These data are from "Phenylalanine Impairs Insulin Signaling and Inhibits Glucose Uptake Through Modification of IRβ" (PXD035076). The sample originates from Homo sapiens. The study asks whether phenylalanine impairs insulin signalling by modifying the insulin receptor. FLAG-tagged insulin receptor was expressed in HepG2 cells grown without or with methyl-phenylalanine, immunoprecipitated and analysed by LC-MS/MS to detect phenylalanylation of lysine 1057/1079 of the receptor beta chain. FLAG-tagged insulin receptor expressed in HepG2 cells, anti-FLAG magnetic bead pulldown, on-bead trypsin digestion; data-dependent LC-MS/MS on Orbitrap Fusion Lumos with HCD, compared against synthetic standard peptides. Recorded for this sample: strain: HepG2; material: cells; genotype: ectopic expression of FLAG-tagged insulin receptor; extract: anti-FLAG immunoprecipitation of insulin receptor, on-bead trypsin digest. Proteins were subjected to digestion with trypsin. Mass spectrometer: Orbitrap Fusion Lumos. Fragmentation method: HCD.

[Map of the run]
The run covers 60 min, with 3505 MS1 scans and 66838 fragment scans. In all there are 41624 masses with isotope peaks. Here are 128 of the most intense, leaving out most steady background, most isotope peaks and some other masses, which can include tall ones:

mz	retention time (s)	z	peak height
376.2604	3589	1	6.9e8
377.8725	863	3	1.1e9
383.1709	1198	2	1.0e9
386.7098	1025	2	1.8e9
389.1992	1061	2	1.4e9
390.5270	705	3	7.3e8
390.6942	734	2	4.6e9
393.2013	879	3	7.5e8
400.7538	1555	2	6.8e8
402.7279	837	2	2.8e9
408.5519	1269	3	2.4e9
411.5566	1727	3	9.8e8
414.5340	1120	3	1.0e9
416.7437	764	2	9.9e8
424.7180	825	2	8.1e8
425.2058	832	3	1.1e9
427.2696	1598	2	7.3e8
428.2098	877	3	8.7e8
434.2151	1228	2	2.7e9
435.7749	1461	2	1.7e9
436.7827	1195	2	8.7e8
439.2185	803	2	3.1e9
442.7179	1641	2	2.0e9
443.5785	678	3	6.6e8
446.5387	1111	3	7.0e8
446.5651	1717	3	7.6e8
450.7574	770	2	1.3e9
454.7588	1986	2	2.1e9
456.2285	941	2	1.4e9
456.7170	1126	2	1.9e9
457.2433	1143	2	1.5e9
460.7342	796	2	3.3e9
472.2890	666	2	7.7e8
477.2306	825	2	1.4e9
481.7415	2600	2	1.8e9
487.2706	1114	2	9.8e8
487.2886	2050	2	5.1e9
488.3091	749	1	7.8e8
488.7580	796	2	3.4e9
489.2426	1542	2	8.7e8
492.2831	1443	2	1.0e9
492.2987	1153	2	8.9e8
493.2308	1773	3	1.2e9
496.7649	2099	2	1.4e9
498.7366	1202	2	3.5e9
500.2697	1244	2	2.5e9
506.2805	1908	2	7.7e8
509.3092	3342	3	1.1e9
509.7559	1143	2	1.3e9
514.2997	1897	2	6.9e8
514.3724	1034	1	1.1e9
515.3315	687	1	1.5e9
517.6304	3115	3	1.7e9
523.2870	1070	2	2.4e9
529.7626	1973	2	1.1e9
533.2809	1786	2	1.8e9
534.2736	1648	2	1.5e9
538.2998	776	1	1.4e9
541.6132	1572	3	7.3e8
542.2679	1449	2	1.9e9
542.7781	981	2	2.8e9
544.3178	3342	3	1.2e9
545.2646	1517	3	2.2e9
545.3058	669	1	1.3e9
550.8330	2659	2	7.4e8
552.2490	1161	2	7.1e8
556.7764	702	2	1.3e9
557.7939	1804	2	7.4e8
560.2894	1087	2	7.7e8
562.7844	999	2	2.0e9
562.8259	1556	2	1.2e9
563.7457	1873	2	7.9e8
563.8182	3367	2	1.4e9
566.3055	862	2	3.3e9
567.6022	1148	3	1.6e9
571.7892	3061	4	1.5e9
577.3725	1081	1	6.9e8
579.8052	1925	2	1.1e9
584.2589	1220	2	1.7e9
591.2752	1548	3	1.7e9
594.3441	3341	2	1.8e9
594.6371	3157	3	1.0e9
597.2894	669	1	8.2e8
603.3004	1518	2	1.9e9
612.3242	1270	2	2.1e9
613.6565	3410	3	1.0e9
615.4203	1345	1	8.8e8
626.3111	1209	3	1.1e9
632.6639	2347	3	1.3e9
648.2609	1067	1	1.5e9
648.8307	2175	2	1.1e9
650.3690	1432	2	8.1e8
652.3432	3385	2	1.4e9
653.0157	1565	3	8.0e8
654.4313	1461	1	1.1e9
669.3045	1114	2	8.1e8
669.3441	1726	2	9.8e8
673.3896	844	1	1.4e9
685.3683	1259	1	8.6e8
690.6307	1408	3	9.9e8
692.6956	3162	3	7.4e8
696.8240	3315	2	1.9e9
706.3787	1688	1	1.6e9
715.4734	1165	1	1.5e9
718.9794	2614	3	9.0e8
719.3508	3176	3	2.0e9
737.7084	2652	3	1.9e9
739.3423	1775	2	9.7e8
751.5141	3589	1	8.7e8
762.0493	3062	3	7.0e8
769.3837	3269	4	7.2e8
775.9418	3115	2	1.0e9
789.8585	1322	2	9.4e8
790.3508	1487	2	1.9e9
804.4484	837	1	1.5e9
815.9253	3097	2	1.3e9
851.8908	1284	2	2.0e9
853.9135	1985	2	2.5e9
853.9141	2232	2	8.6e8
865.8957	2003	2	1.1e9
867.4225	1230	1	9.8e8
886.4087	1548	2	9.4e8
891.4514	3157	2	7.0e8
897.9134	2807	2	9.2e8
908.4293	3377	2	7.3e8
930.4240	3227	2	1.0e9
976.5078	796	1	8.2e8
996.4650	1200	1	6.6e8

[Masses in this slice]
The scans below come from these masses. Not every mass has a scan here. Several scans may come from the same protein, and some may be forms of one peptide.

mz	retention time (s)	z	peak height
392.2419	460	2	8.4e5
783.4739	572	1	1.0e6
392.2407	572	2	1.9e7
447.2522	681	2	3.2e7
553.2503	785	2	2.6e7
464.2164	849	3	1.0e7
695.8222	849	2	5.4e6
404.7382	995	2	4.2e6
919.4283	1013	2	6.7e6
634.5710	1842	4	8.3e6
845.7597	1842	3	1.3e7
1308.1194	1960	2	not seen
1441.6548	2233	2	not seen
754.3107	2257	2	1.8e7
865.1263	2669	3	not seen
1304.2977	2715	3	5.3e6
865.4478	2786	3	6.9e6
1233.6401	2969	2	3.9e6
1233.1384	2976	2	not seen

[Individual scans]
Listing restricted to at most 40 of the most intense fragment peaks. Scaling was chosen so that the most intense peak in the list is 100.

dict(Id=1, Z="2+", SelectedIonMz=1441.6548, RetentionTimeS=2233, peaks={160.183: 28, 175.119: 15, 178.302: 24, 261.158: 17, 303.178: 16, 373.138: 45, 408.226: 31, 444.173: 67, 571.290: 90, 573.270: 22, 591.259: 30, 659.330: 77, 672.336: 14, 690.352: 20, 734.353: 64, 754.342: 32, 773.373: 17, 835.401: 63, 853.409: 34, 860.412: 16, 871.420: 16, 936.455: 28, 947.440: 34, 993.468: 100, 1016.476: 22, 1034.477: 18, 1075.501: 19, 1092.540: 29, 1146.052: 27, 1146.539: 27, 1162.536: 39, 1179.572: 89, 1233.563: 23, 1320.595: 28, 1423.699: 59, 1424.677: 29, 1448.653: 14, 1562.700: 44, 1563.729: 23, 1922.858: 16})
Call: DEQAFPALSSSSVNQSASQSSNPC(cam)VQR at M+1
Certainty: almost certain
Competing matches: n/a
From: OTU domain-containing protein 4 (OTUD4, Q01804)
Fragment assignments:
m/z 175.119: y1 +R
m/z 303.178: y2 +Q
m/z 659.330: y5 +PC(cam)V
m/z 773.373: y6 +N
m/z 860.412: y7 +S
m/z 947.440: y8 +S
m/z 1075.501: y9 +Q
m/z 1162.536: y10 +S
m/z 1233.563: y11 +A
m/z 1320.595: y12 +S
m/z 1448.653: y13 +Q
m/z 1562.700: y14 +N
m/z 1922.858: y18
m/z 1146.052: y22^2
m/z 373.138: b3 +DEQ
m/z 444.173: b4 +A

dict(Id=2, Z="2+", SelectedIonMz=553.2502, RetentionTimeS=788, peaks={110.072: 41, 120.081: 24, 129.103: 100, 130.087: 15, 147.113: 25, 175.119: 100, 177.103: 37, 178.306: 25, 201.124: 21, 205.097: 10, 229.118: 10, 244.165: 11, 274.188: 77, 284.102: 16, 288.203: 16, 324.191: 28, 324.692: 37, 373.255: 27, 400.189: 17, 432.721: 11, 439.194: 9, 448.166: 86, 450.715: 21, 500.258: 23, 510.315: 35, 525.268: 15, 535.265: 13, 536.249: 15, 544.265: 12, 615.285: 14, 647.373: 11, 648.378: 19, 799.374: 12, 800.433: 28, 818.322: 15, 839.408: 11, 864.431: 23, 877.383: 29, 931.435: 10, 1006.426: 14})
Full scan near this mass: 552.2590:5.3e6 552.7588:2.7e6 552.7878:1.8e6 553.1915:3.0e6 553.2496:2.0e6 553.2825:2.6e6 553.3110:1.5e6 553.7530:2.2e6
Call: VEDFDHTSR
Certainty: almost certain
Competing matches: n/a
From: OTU domain-containing protein 4 (OTUD4, Q01804)
Fragment assignments:
m/z 175.119: y1 +R
m/z 500.258: y4 +HTS
m/z 615.285: y5 +D
m/z 877.383: y7 +DF
m/z 439.194: y7^2
m/z 1006.426: y8 +E
m/z 229.118: b2 +VE
m/z 201.124: a2
m/z 110.072: Imm-H
m/z 120.081: Imm-F

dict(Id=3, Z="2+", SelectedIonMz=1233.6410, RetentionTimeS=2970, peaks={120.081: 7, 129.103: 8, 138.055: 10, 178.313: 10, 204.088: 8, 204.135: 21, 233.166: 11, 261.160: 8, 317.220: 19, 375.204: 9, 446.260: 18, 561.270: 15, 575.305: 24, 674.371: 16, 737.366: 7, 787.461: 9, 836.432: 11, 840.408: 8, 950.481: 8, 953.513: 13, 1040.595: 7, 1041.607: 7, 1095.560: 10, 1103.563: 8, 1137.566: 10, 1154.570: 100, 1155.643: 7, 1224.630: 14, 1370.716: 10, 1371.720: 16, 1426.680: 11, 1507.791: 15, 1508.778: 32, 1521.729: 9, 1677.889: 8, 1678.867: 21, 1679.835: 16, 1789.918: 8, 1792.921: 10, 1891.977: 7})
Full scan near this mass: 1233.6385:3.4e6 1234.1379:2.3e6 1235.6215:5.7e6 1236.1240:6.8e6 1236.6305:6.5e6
Call: FLNADVQGIHSEN(deam)GPVLVEELGK
Certainty: highly likely
Competing matches: n/a
From: OTU domain-containing protein 4 (OTUD4, Q01804)
Fragment assignments:
m/z 204.135: y2 +GK
m/z 317.220: y3 +L
m/z 446.260: y4 +E
m/z 575.305: y5 +E
m/z 674.371: y6 +V
m/z 787.461: y7 +L
m/z 1040.595: y10 +GPV
m/z 1155.643: y11 +N(deam)
m/z 1371.720: y13 +SE
m/z 1508.778: y14 +H
m/z 1678.867: y16 +GI
m/z 953.513: y18^2 +VQ
m/z 1103.563: y21^2 +NAD
m/z 261.160: b2 +FL
m/z 375.204: b3 +N
m/z 561.270: b5 +AD
m/z 1095.560: b10
m/z 1426.680: b13 +SEN(deam)
m/z 1679.835: b16 +GPV
m/z 840.408: b16^2
m/z 1792.921: b17 +L
m/z 1891.977: b18 +V
m/z 129.103: y1-18
m/z 1789.918: y17-17
m/z 233.166: a2
m/z 1224.630: p-18^2
m/z 120.081: Imm-F
m/z 1041.607: y10 M+1

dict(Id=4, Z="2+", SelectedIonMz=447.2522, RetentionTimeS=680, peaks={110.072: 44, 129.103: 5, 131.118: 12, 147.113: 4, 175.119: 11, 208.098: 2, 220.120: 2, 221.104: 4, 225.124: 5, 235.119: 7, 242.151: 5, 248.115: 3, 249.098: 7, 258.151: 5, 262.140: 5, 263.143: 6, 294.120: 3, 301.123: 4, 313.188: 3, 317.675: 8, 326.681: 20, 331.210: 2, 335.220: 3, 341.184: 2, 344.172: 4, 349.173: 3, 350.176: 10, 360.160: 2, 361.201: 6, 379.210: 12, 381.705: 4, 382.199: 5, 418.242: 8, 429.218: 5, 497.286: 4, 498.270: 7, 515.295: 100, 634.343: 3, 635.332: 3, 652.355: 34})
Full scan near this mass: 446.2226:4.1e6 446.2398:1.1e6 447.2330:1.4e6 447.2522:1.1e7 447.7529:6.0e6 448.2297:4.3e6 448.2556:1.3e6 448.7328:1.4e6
Call: LQHPSGVR
Certainty: almost certain
Competing matches: n/a
From: OTU domain-containing protein 4 (OTUD4, Q01804)
Fragment assignments:
m/z 175.119: y1 +R
m/z 331.210: y3 +GV
m/z 418.242: y4 +S
m/z 515.295: y5 +P
m/z 258.151: y5^2
m/z 652.355: y6 +H
m/z 326.681: y6^2
m/z 242.151: b2 +LQ
m/z 379.210: b3 +H
m/z 497.286: y5-18
m/z 498.270: y5-17
m/z 634.343: y6-18
m/z 635.332: y6-17
m/z 317.675: y6-18^2
m/z 381.705: y7-18^2
m/z 382.199: y7-17^2
m/z 225.124: b2-17
m/z 361.201: b3-18
m/z 235.119: internal-HP
m/z 341.184: internal-PSGV
m/z 110.072: Imm-H

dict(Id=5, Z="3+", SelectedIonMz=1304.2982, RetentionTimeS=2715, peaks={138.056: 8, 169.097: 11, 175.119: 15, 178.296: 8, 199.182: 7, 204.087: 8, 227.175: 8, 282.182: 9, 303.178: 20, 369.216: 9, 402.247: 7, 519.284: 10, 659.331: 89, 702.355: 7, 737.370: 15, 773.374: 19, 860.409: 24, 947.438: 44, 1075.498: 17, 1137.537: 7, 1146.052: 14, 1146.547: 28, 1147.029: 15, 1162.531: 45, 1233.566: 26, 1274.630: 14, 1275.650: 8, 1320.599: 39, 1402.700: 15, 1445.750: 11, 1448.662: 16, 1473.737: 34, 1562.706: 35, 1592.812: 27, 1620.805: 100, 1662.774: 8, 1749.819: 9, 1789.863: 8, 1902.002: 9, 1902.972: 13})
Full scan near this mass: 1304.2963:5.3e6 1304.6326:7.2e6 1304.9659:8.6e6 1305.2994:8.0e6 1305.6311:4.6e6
Call: LLYEIQNRDEQAFPALSSSSVNQSASQSSNPC(cam)VQR
Certainty: almost certain
Competing matches: n/a
From: OTU domain-containing protein 4 (OTUD4, Q01804)
Fragment assignments:
m/z 175.119: y1 +R
m/z 303.178: y2 +Q
m/z 402.247: y3 +V
m/z 659.331: y5 +PC(cam)
m/z 773.374: y6 +N
m/z 860.409: y7 +S
m/z 947.438: y8 +S
m/z 1075.498: y9 +Q
m/z 1162.531: y10 +S
m/z 1233.566: y11 +A
m/z 1320.599: y12 +S
m/z 1448.662: y13 +Q
m/z 1562.706: y14 +N
m/z 227.175: b2 +LL
m/z 519.284: b4 +YE
m/z 1274.630: b10
m/z 1402.700: b11 +Q
m/z 1473.737: b12 +A
m/z 737.370: b12^2
m/z 1620.805: b13 +F
m/z 1137.537: y22-17^2
m/z 199.182: a2
m/z 1445.750: a12
m/z 1592.812: a13
m/z 169.097: internal-PA
m/z 282.182: internal-PAL
m/z 369.216: internal-PALS

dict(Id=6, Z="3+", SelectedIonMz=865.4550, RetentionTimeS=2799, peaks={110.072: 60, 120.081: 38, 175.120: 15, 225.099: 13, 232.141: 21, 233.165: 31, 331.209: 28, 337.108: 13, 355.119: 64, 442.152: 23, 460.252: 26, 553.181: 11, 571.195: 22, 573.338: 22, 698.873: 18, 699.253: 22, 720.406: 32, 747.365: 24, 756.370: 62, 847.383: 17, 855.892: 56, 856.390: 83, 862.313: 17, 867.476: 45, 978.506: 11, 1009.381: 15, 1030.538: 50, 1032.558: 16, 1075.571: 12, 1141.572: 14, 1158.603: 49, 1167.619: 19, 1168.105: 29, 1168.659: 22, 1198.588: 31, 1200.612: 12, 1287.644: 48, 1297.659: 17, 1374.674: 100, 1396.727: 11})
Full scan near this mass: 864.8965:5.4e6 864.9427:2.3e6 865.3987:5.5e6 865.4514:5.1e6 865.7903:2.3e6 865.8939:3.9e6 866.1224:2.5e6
Call: none found

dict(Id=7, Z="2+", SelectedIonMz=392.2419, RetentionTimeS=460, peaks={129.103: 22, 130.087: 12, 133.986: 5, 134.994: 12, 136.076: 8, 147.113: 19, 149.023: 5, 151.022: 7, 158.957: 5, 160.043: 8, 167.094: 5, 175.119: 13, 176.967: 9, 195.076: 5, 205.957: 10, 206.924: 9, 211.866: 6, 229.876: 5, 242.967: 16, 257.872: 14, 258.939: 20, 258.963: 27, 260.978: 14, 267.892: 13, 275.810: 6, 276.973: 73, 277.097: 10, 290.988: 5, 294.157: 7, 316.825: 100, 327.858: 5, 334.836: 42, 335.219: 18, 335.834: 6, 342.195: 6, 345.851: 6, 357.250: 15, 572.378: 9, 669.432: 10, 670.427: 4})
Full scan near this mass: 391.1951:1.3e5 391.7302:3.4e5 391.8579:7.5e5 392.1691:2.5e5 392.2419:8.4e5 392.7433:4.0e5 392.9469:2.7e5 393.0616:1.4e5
Call: NPSKPIK
Certainty: highly likely
Competing matches: n/a
From: OTU domain-containing protein 4 (OTUD4, Q01804)
Fragment assignments:
m/z 147.113: y1 +K
m/z 357.250: y3 +PI
m/z 572.378: y5 +SK
m/z 669.432: y6 +P
m/z 335.219: y6^2
m/z 129.103: y1-18
m/z 130.087: y1-17
m/z 195.076: b2-17

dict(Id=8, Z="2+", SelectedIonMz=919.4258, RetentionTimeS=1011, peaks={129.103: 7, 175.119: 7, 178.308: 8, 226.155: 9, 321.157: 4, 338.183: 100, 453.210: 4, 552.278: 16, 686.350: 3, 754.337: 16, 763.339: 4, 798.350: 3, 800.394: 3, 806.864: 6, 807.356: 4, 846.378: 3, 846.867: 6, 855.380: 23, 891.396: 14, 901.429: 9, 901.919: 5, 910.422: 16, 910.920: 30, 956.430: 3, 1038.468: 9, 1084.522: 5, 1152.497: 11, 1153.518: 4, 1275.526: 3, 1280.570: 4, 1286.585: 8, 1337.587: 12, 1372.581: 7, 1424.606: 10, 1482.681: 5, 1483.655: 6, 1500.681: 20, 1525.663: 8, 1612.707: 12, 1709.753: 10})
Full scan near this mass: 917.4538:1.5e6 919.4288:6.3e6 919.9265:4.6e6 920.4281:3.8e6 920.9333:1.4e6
Call: KPSTSGQNFHSDVDYR
Certainty: almost certain
Competing matches: n/a
From: OTU domain-containing protein 4 (OTUD4, Q01804)
Fragment assignments:
m/z 175.119: y1 +R
m/z 338.183: y2 +Y
m/z 453.210: y3 +D
m/z 552.278: y4 +V
m/z 754.337: y6 +SD
m/z 891.396: y7 +H
m/z 1038.468: y8 +F
m/z 1152.497: y9 +N
m/z 1280.570: y10 +Q
m/z 1337.587: y11 +G
m/z 1424.606: y12 +S
m/z 1525.663: y13 +T
m/z 763.339: y13^2
m/z 1612.707: y14 +S
m/z 806.864: y14^2
m/z 1709.753: y15 +P
m/z 855.380: y15^2
m/z 226.155: b2 +KP
m/z 686.350: b7
m/z 800.394: b8 +N
m/z 1084.522: b10 +FH
m/z 1286.585: b12 +SD
m/z 1500.681: b14 +VD
m/z 321.157: y2-17
m/z 798.350: y14-17^2
m/z 846.378: y15-18^2
m/z 846.867: y15-17^2
m/z 1482.681: b14-18
m/z 1483.655: b14-17
m/z 910.422: p-18^2
m/z 910.920: p-17^2

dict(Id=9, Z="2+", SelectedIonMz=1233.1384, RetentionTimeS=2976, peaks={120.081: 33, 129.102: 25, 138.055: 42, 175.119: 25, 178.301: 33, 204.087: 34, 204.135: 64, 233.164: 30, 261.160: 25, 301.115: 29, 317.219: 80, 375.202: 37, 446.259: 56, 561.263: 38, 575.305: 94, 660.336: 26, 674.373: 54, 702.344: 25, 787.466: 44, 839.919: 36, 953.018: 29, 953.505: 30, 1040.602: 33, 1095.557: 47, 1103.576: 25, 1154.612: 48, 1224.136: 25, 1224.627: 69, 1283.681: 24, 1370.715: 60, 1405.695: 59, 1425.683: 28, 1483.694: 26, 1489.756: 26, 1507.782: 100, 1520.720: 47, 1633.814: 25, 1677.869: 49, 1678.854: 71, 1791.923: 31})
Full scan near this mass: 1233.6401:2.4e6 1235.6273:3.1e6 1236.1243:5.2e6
Relative to scan 3, this peptide measures about 1.01 Da lighter. Recurring here: scan 3's b10, y2, y3, y4, y5, y6, y7 and y10. Shifted by that mass, divided by the ion's charge: scan 3's b13 to 1425.683, b16^2 to 839.919, b17 to 1791.923, y13 to 1370.715, y14 to 1507.782.
Call: FLNADVQGIHSENGPVLVEELGK
Certainty: almost certain
Competing matches: n/a
From: OTU domain-containing protein 4 (OTUD4, Q01804)
Fragment assignments:
m/z 204.135: y2 +GK
m/z 317.219: y3 +L
m/z 446.259: y4 +E
m/z 575.305: y5 +E
m/z 674.373: y6 +V
m/z 787.466: y7 +L
m/z 1040.602: y10 +GPV
m/z 1283.681: y12 +EN
m/z 1370.715: y13 +S
m/z 1507.782: y14 +H
m/z 1677.869: y16 +GI
m/z 953.018: y18^2 +VQ
m/z 261.160: b2 +FL
m/z 375.202: b3 +N
m/z 561.263: b5 +AD
m/z 660.336: b6 +V
m/z 1095.557: b10
m/z 1425.683: b13 +SEN
m/z 839.919: b16^2 +GPV
m/z 1791.923: b17 +L
m/z 129.102: y1-18
m/z 1489.756: y14-18
m/z 233.164: a2
m/z 1224.136: p-18^2
m/z 1224.627: p-17^2
m/z 301.115: internal-NAD
m/z 120.081: Imm-F

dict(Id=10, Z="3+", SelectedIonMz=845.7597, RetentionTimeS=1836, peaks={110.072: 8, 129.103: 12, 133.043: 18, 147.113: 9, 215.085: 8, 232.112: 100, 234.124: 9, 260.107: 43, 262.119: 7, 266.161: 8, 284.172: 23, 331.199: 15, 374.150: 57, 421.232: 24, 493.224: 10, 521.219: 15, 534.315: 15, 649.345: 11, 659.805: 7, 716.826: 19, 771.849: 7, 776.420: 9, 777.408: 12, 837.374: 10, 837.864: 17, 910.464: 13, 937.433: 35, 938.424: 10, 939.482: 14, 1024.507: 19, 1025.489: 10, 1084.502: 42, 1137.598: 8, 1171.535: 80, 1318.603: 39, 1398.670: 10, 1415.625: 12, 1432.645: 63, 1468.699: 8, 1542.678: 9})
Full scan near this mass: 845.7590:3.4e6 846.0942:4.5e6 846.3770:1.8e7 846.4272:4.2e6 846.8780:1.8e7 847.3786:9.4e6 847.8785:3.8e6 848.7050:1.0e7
Call: RPEPSTLENITDDKYATVSSPSK
Certainty: highly likely
Competing matches: n/a
From: OTU domain-containing protein 4 (OTUD4, Q01804)
Fragment assignments:
m/z 147.113: y1 +K
m/z 331.199: y3 +PS
m/z 776.420: y8
m/z 939.482: y9 +Y
m/z 1398.670: y13
m/z 910.464: b8
m/z 1024.507: b9 +N
m/z 1137.598: b10 +I
m/z 1468.699: b13 +TDD
m/z 129.103: y1-18
Likely also present: C(cam)VNFSFC(cam)QDLHHK, charge 2, m/z 846.38; its peaks: b2 260.107, y2 284.172, b3 374.150, y3 421.232, b4 521.219, y4 534.315, y5 649.345, y6 777.408, y7 937.433, y8 1084.502, y9 1171.535, y10 1318.603, y11 1432.645

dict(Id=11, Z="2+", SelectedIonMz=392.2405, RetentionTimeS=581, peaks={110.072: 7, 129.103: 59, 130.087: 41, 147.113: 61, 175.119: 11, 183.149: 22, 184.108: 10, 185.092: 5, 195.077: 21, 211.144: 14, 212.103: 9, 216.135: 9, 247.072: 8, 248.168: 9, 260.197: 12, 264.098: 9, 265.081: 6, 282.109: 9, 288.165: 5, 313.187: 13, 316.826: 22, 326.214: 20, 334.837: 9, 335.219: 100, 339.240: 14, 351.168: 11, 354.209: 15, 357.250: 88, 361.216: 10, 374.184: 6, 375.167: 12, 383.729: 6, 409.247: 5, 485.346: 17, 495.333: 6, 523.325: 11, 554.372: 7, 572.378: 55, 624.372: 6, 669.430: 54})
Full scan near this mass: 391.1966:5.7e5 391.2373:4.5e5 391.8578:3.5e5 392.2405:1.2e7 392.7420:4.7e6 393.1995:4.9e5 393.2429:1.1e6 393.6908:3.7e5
Same precursor as scan 7, but 2 min later. The peaks in common include scan 7's y1, y3, y5, y6 and y6^2.
Call: NPSKPIK
Certainty: almost certain
Competing matches: n/a
From: OTU domain-containing protein 4 (OTUD4, Q01804)
Fragment assignments:
m/z 147.113: y1 +K
m/z 260.197: y2 +I
m/z 357.250: y3 +P
m/z 485.346: y4 +K
m/z 572.378: y5 +S
m/z 669.430: y6 +P
m/z 335.219: y6^2
m/z 212.103: b2 +NP
m/z 129.103: y1-18
m/z 130.087: y1-17
m/z 339.240: y3-18
m/z 554.372: y5-18
m/z 326.214: y6-18^2
m/z 195.077: b2-17
m/z 282.109: b3-17
m/z 184.108: a2
m/z 383.729: p-17^2
m/z 183.149: internal-PI-28
m/z 185.092: internal-PS
m/z 211.144: internal-PI
m/z 216.135: internal-SK
m/z 313.187: internal-PSK
m/z 523.325: internal-PSKPI

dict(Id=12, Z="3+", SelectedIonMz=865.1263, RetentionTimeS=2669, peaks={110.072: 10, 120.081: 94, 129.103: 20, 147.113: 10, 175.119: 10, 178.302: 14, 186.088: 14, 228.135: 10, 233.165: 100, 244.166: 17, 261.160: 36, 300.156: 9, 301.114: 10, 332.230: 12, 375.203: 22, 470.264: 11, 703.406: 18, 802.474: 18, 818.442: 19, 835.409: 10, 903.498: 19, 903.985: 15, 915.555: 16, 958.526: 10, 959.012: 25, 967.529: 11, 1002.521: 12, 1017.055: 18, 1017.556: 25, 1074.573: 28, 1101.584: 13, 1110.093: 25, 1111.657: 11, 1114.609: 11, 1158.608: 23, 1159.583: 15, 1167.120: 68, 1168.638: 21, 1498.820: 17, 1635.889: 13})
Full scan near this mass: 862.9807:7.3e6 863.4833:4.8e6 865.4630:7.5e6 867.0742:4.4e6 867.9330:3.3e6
Against scan 9, this peptide measures about 128.09 Da heavier. The peaks in common include that scan's b2 and b3. Moved by the same mass: that scan's y2 to 332.230 (y3 here), y5 to 703.406 (y6 here), y6 to 802.474 (y7 here), y7 to 915.555 (y8 here), y13 to 1498.820 (y14 here).
Call: FLNADVQGIHSENGPVLVEELGKK
Certainty: almost certain
Competing matches: n/a
From: OTU domain-containing protein 4 (OTUD4, Q01804)
Fragment assignments:
m/z 147.113: y1 +K
m/z 332.230: y3 +GK
m/z 703.406: y6 +EEL
m/z 802.474: y7 +V
m/z 915.555: y8 +L
m/z 1111.657: y10 +PV
m/z 1498.820: y14
m/z 1635.889: y15 +H
m/z 818.442: y15^2
m/z 903.498: y17^2 +GI
m/z 967.529: y18^2 +Q
m/z 1017.055: y19^2 +V
m/z 1074.573: y20^2 +D
m/z 1110.093: y21^2 +A
m/z 1167.120: y22^2 +N
m/z 261.160: b2 +FL
m/z 375.203: b3 +N
m/z 129.103: y1-18
m/z 958.526: y18-18^2
m/z 959.012: y18-17^2
m/z 1101.584: y21-17^2
m/z 1158.608: y22-17^2
m/z 233.165: a2
m/z 186.088: internal-NA
m/z 228.135: internal-LN
m/z 300.156: internal-ELG
m/z 301.114: internal-NAD
m/z 110.072: Imm-H
m/z 120.081: Imm-F
m/z 1017.556: y19^2 M+1

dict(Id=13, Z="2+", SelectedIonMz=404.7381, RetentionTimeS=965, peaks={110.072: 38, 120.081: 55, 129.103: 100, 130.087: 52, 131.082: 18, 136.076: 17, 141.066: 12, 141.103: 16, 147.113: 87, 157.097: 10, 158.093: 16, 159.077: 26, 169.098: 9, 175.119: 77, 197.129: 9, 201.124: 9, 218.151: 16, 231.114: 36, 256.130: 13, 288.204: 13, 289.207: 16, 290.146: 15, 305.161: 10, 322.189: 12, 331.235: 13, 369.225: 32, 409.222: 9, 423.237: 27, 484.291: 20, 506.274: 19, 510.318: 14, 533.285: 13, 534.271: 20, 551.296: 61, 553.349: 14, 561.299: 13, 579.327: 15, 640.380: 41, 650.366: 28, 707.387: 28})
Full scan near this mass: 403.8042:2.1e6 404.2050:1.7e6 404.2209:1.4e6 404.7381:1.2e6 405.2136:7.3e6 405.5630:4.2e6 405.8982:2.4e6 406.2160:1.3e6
Call: APSALPPR
Certainty: highly likely
Competing matches: n/a
From: OTU domain-containing protein 4 (OTUD4, Q01804)
Fragment assignments:
m/z 175.119: y1 +R
m/z 369.225: y3 +PP
m/z 553.349: y5 +AL
m/z 640.380: y6 +S
m/z 169.098: b2 +AP
m/z 256.130: b3 +S
m/z 158.093: y1-17
m/z 141.103: a2

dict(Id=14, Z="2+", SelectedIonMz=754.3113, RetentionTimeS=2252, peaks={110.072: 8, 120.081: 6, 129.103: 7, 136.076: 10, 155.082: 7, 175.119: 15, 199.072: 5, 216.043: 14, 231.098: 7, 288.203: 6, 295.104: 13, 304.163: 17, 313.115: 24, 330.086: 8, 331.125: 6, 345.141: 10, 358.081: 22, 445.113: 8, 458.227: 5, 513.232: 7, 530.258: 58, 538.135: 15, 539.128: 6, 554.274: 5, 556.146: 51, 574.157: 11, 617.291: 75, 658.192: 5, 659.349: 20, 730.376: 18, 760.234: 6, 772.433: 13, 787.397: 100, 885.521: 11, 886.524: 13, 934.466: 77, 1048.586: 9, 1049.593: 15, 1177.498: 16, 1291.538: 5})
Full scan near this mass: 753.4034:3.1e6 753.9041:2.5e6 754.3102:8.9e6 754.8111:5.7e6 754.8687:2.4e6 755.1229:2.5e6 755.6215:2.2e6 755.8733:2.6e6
Call: ESNY(ph)FGLSPEER
Certainty: almost certain
Competing matches: n/a
From: OTU domain-containing protein 4 (OTUD4, Q01804)
Fragment assignments:
m/z 175.119: y1 +R
m/z 304.163: y2 +E
m/z 530.258: y4 +PE
m/z 617.291: y5 +S
m/z 730.376: y6 +L
m/z 787.397: y7 +G
m/z 934.466: y8 +F
m/z 1177.498: y9 +Y(ph)
m/z 1291.538: y10 +N
m/z 331.125: b3 +ESN
m/z 574.157: b4 +Y(ph)
m/z 513.232: y4-17
m/z 199.072: b2-18
m/z 313.115: b3-18
m/z 556.146: b4-18
m/z 760.234: b6-18
m/z 330.086: internal-NY(ph)-28
m/z 358.081: internal-NY(ph)
m/z 445.113: internal-SNY(ph)
m/z 120.081: Imm-F
m/z 136.076: Imm-Y
m/z 216.043: Imm-Y(ph)

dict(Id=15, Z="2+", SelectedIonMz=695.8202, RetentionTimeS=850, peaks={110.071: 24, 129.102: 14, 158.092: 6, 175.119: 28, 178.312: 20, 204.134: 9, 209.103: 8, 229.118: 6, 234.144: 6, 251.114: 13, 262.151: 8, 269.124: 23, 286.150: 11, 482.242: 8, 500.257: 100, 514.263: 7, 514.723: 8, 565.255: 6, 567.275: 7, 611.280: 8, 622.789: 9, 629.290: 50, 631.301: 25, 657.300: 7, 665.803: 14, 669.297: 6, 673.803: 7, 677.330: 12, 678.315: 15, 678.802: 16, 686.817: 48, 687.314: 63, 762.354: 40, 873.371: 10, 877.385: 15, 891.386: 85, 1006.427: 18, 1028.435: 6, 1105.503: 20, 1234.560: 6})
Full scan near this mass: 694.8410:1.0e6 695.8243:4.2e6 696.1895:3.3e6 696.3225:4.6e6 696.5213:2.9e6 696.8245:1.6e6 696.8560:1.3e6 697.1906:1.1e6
Against scan 2, this peptide measures about 285.14 Da heavier. Recurring here: that scan's y1, y4, y7 and y8. Moved by the same mass: that scan's b2 to 514.263 (b4 here).
Call: ERVEDFDHTSR
Certainty: almost certain
Competing matches: n/a
From: OTU domain-containing protein 4 (OTUD4, Q01804)
Fragment assignments:
m/z 175.119: y1 +R
m/z 262.151: y2 +S
m/z 500.257: y4 +HT
m/z 762.354: y6 +FD
m/z 877.385: y7 +D
m/z 1006.427: y8 +E
m/z 1105.503: y9 +V
m/z 631.301: y10^2 +R
m/z 286.150: b2 +ER
m/z 514.263: b4 +VE
m/z 629.290: b5 +D
m/z 891.386: b7 +FD
m/z 1028.435: b8 +H
m/z 514.723: b8^2
m/z 565.255: b9^2 +T
m/z 158.092: y1-17
m/z 482.242: y4-18
m/z 622.789: y10-17^2
m/z 269.124: b2-17
m/z 611.280: b5-18
m/z 873.371: b7-18
m/z 686.817: p-18^2
m/z 687.314: p-17^2
m/z 229.118: internal-VE
m/z 110.071: Imm-H

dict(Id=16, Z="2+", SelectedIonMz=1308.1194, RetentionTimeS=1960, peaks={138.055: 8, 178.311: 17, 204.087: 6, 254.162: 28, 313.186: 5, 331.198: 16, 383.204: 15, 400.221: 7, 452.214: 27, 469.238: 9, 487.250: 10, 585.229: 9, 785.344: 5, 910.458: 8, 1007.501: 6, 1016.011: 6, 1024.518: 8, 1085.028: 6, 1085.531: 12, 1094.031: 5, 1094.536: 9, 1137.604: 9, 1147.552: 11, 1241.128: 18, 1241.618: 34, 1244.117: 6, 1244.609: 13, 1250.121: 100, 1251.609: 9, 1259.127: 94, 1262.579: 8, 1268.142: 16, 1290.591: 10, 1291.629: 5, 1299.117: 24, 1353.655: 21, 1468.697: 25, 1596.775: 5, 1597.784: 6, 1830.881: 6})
Compared with scan 10, the neutral mass is about 79.97 Da heavier. Recurring here: that scan's b8, b9, b10, b13 and y3.
Call: RPEPSTLENITDDKYATVSS(ph)PSK
Certainty: highly likely
Competing matches: n/a
From: OTU domain-containing protein 4 (OTUD4, Q01804)
Fragment assignments:
m/z 331.198: y3 +PSK
m/z 585.229: y5 +SS(ph)
m/z 785.344: y7 +TV
m/z 1147.552: y10 +KYA
m/z 1262.579: y11 +D
m/z 254.162: b2 +RP
m/z 383.204: b3 +E
m/z 910.458: b8
m/z 1024.518: b9 +N
m/z 1137.604: b10 +I
m/z 1353.655: b12 +TD
m/z 1468.697: b13 +D
m/z 1596.775: b14 +K
m/z 1830.881: b16 +YA
m/z 1016.011: b18^2 +TV
m/z 313.186: y3-18
m/z 400.221: y4-98
m/z 487.250: y5-98
m/z 1007.501: b18-17^2
m/z 1094.031: b20-98^2
m/z 1259.127: p-98^2
m/z 1299.117: p-18^2
m/z 1094.536: b20-98^2 M+1
m/z 1597.784: b14 M+1

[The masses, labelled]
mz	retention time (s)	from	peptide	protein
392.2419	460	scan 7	NPSKPIK	OTUD4
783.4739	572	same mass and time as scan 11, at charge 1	NPSKPIK	OTUD4
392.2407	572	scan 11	NPSKPIK	OTUD4
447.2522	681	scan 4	LQHPSGVR	OTUD4
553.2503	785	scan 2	VEDFDHTSR	OTUD4
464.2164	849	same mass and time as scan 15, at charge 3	ERVEDFDHTSR	OTUD4
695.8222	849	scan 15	ERVEDFDHTSR	OTUD4
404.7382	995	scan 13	APSALPPR	OTUD4
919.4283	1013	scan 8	KPSTSGQNFHSDVDYR	OTUD4
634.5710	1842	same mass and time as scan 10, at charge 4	RPEPSTLENITDDKYATVSSPSK	OTUD4
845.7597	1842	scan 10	RPEPSTLENITDDKYATVSSPSK	OTUD4
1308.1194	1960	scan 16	RPEPSTLENITDDKYATVSS(ph)PSK	OTUD4
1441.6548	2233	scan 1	DEQAFPALSSSSVNQSASQSSNPC(cam)VQR at M+1	OTUD4
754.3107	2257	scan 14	ESNY(ph)FGLSPEER	OTUD4
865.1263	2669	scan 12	FLNADVQGIHSENGPVLVEELGKK	OTUD4
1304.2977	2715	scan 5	LLYEIQNRDEQAFPALSSSSVNQSASQSSNPC(cam)VQR	OTUD4
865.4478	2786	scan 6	not assigned	-
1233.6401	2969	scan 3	FLNADVQGIHSEN(deam)GPVLVEELGK	OTUD4
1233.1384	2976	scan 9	FLNADVQGIHSENGPVLVEELGK	OTUD4

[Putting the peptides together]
- Scans 1, 2, 3, 4, 5, 7, 8, 9, 10, 11, 12, 13, 14, 15 and 16: 12 peptides of OTU domain-containing protein 4 (OTUD4, Q01804). These scans cover residues 300-323, 347-362, 366-388, 425-447, 458-492 and 527-549 of its 1114 residues.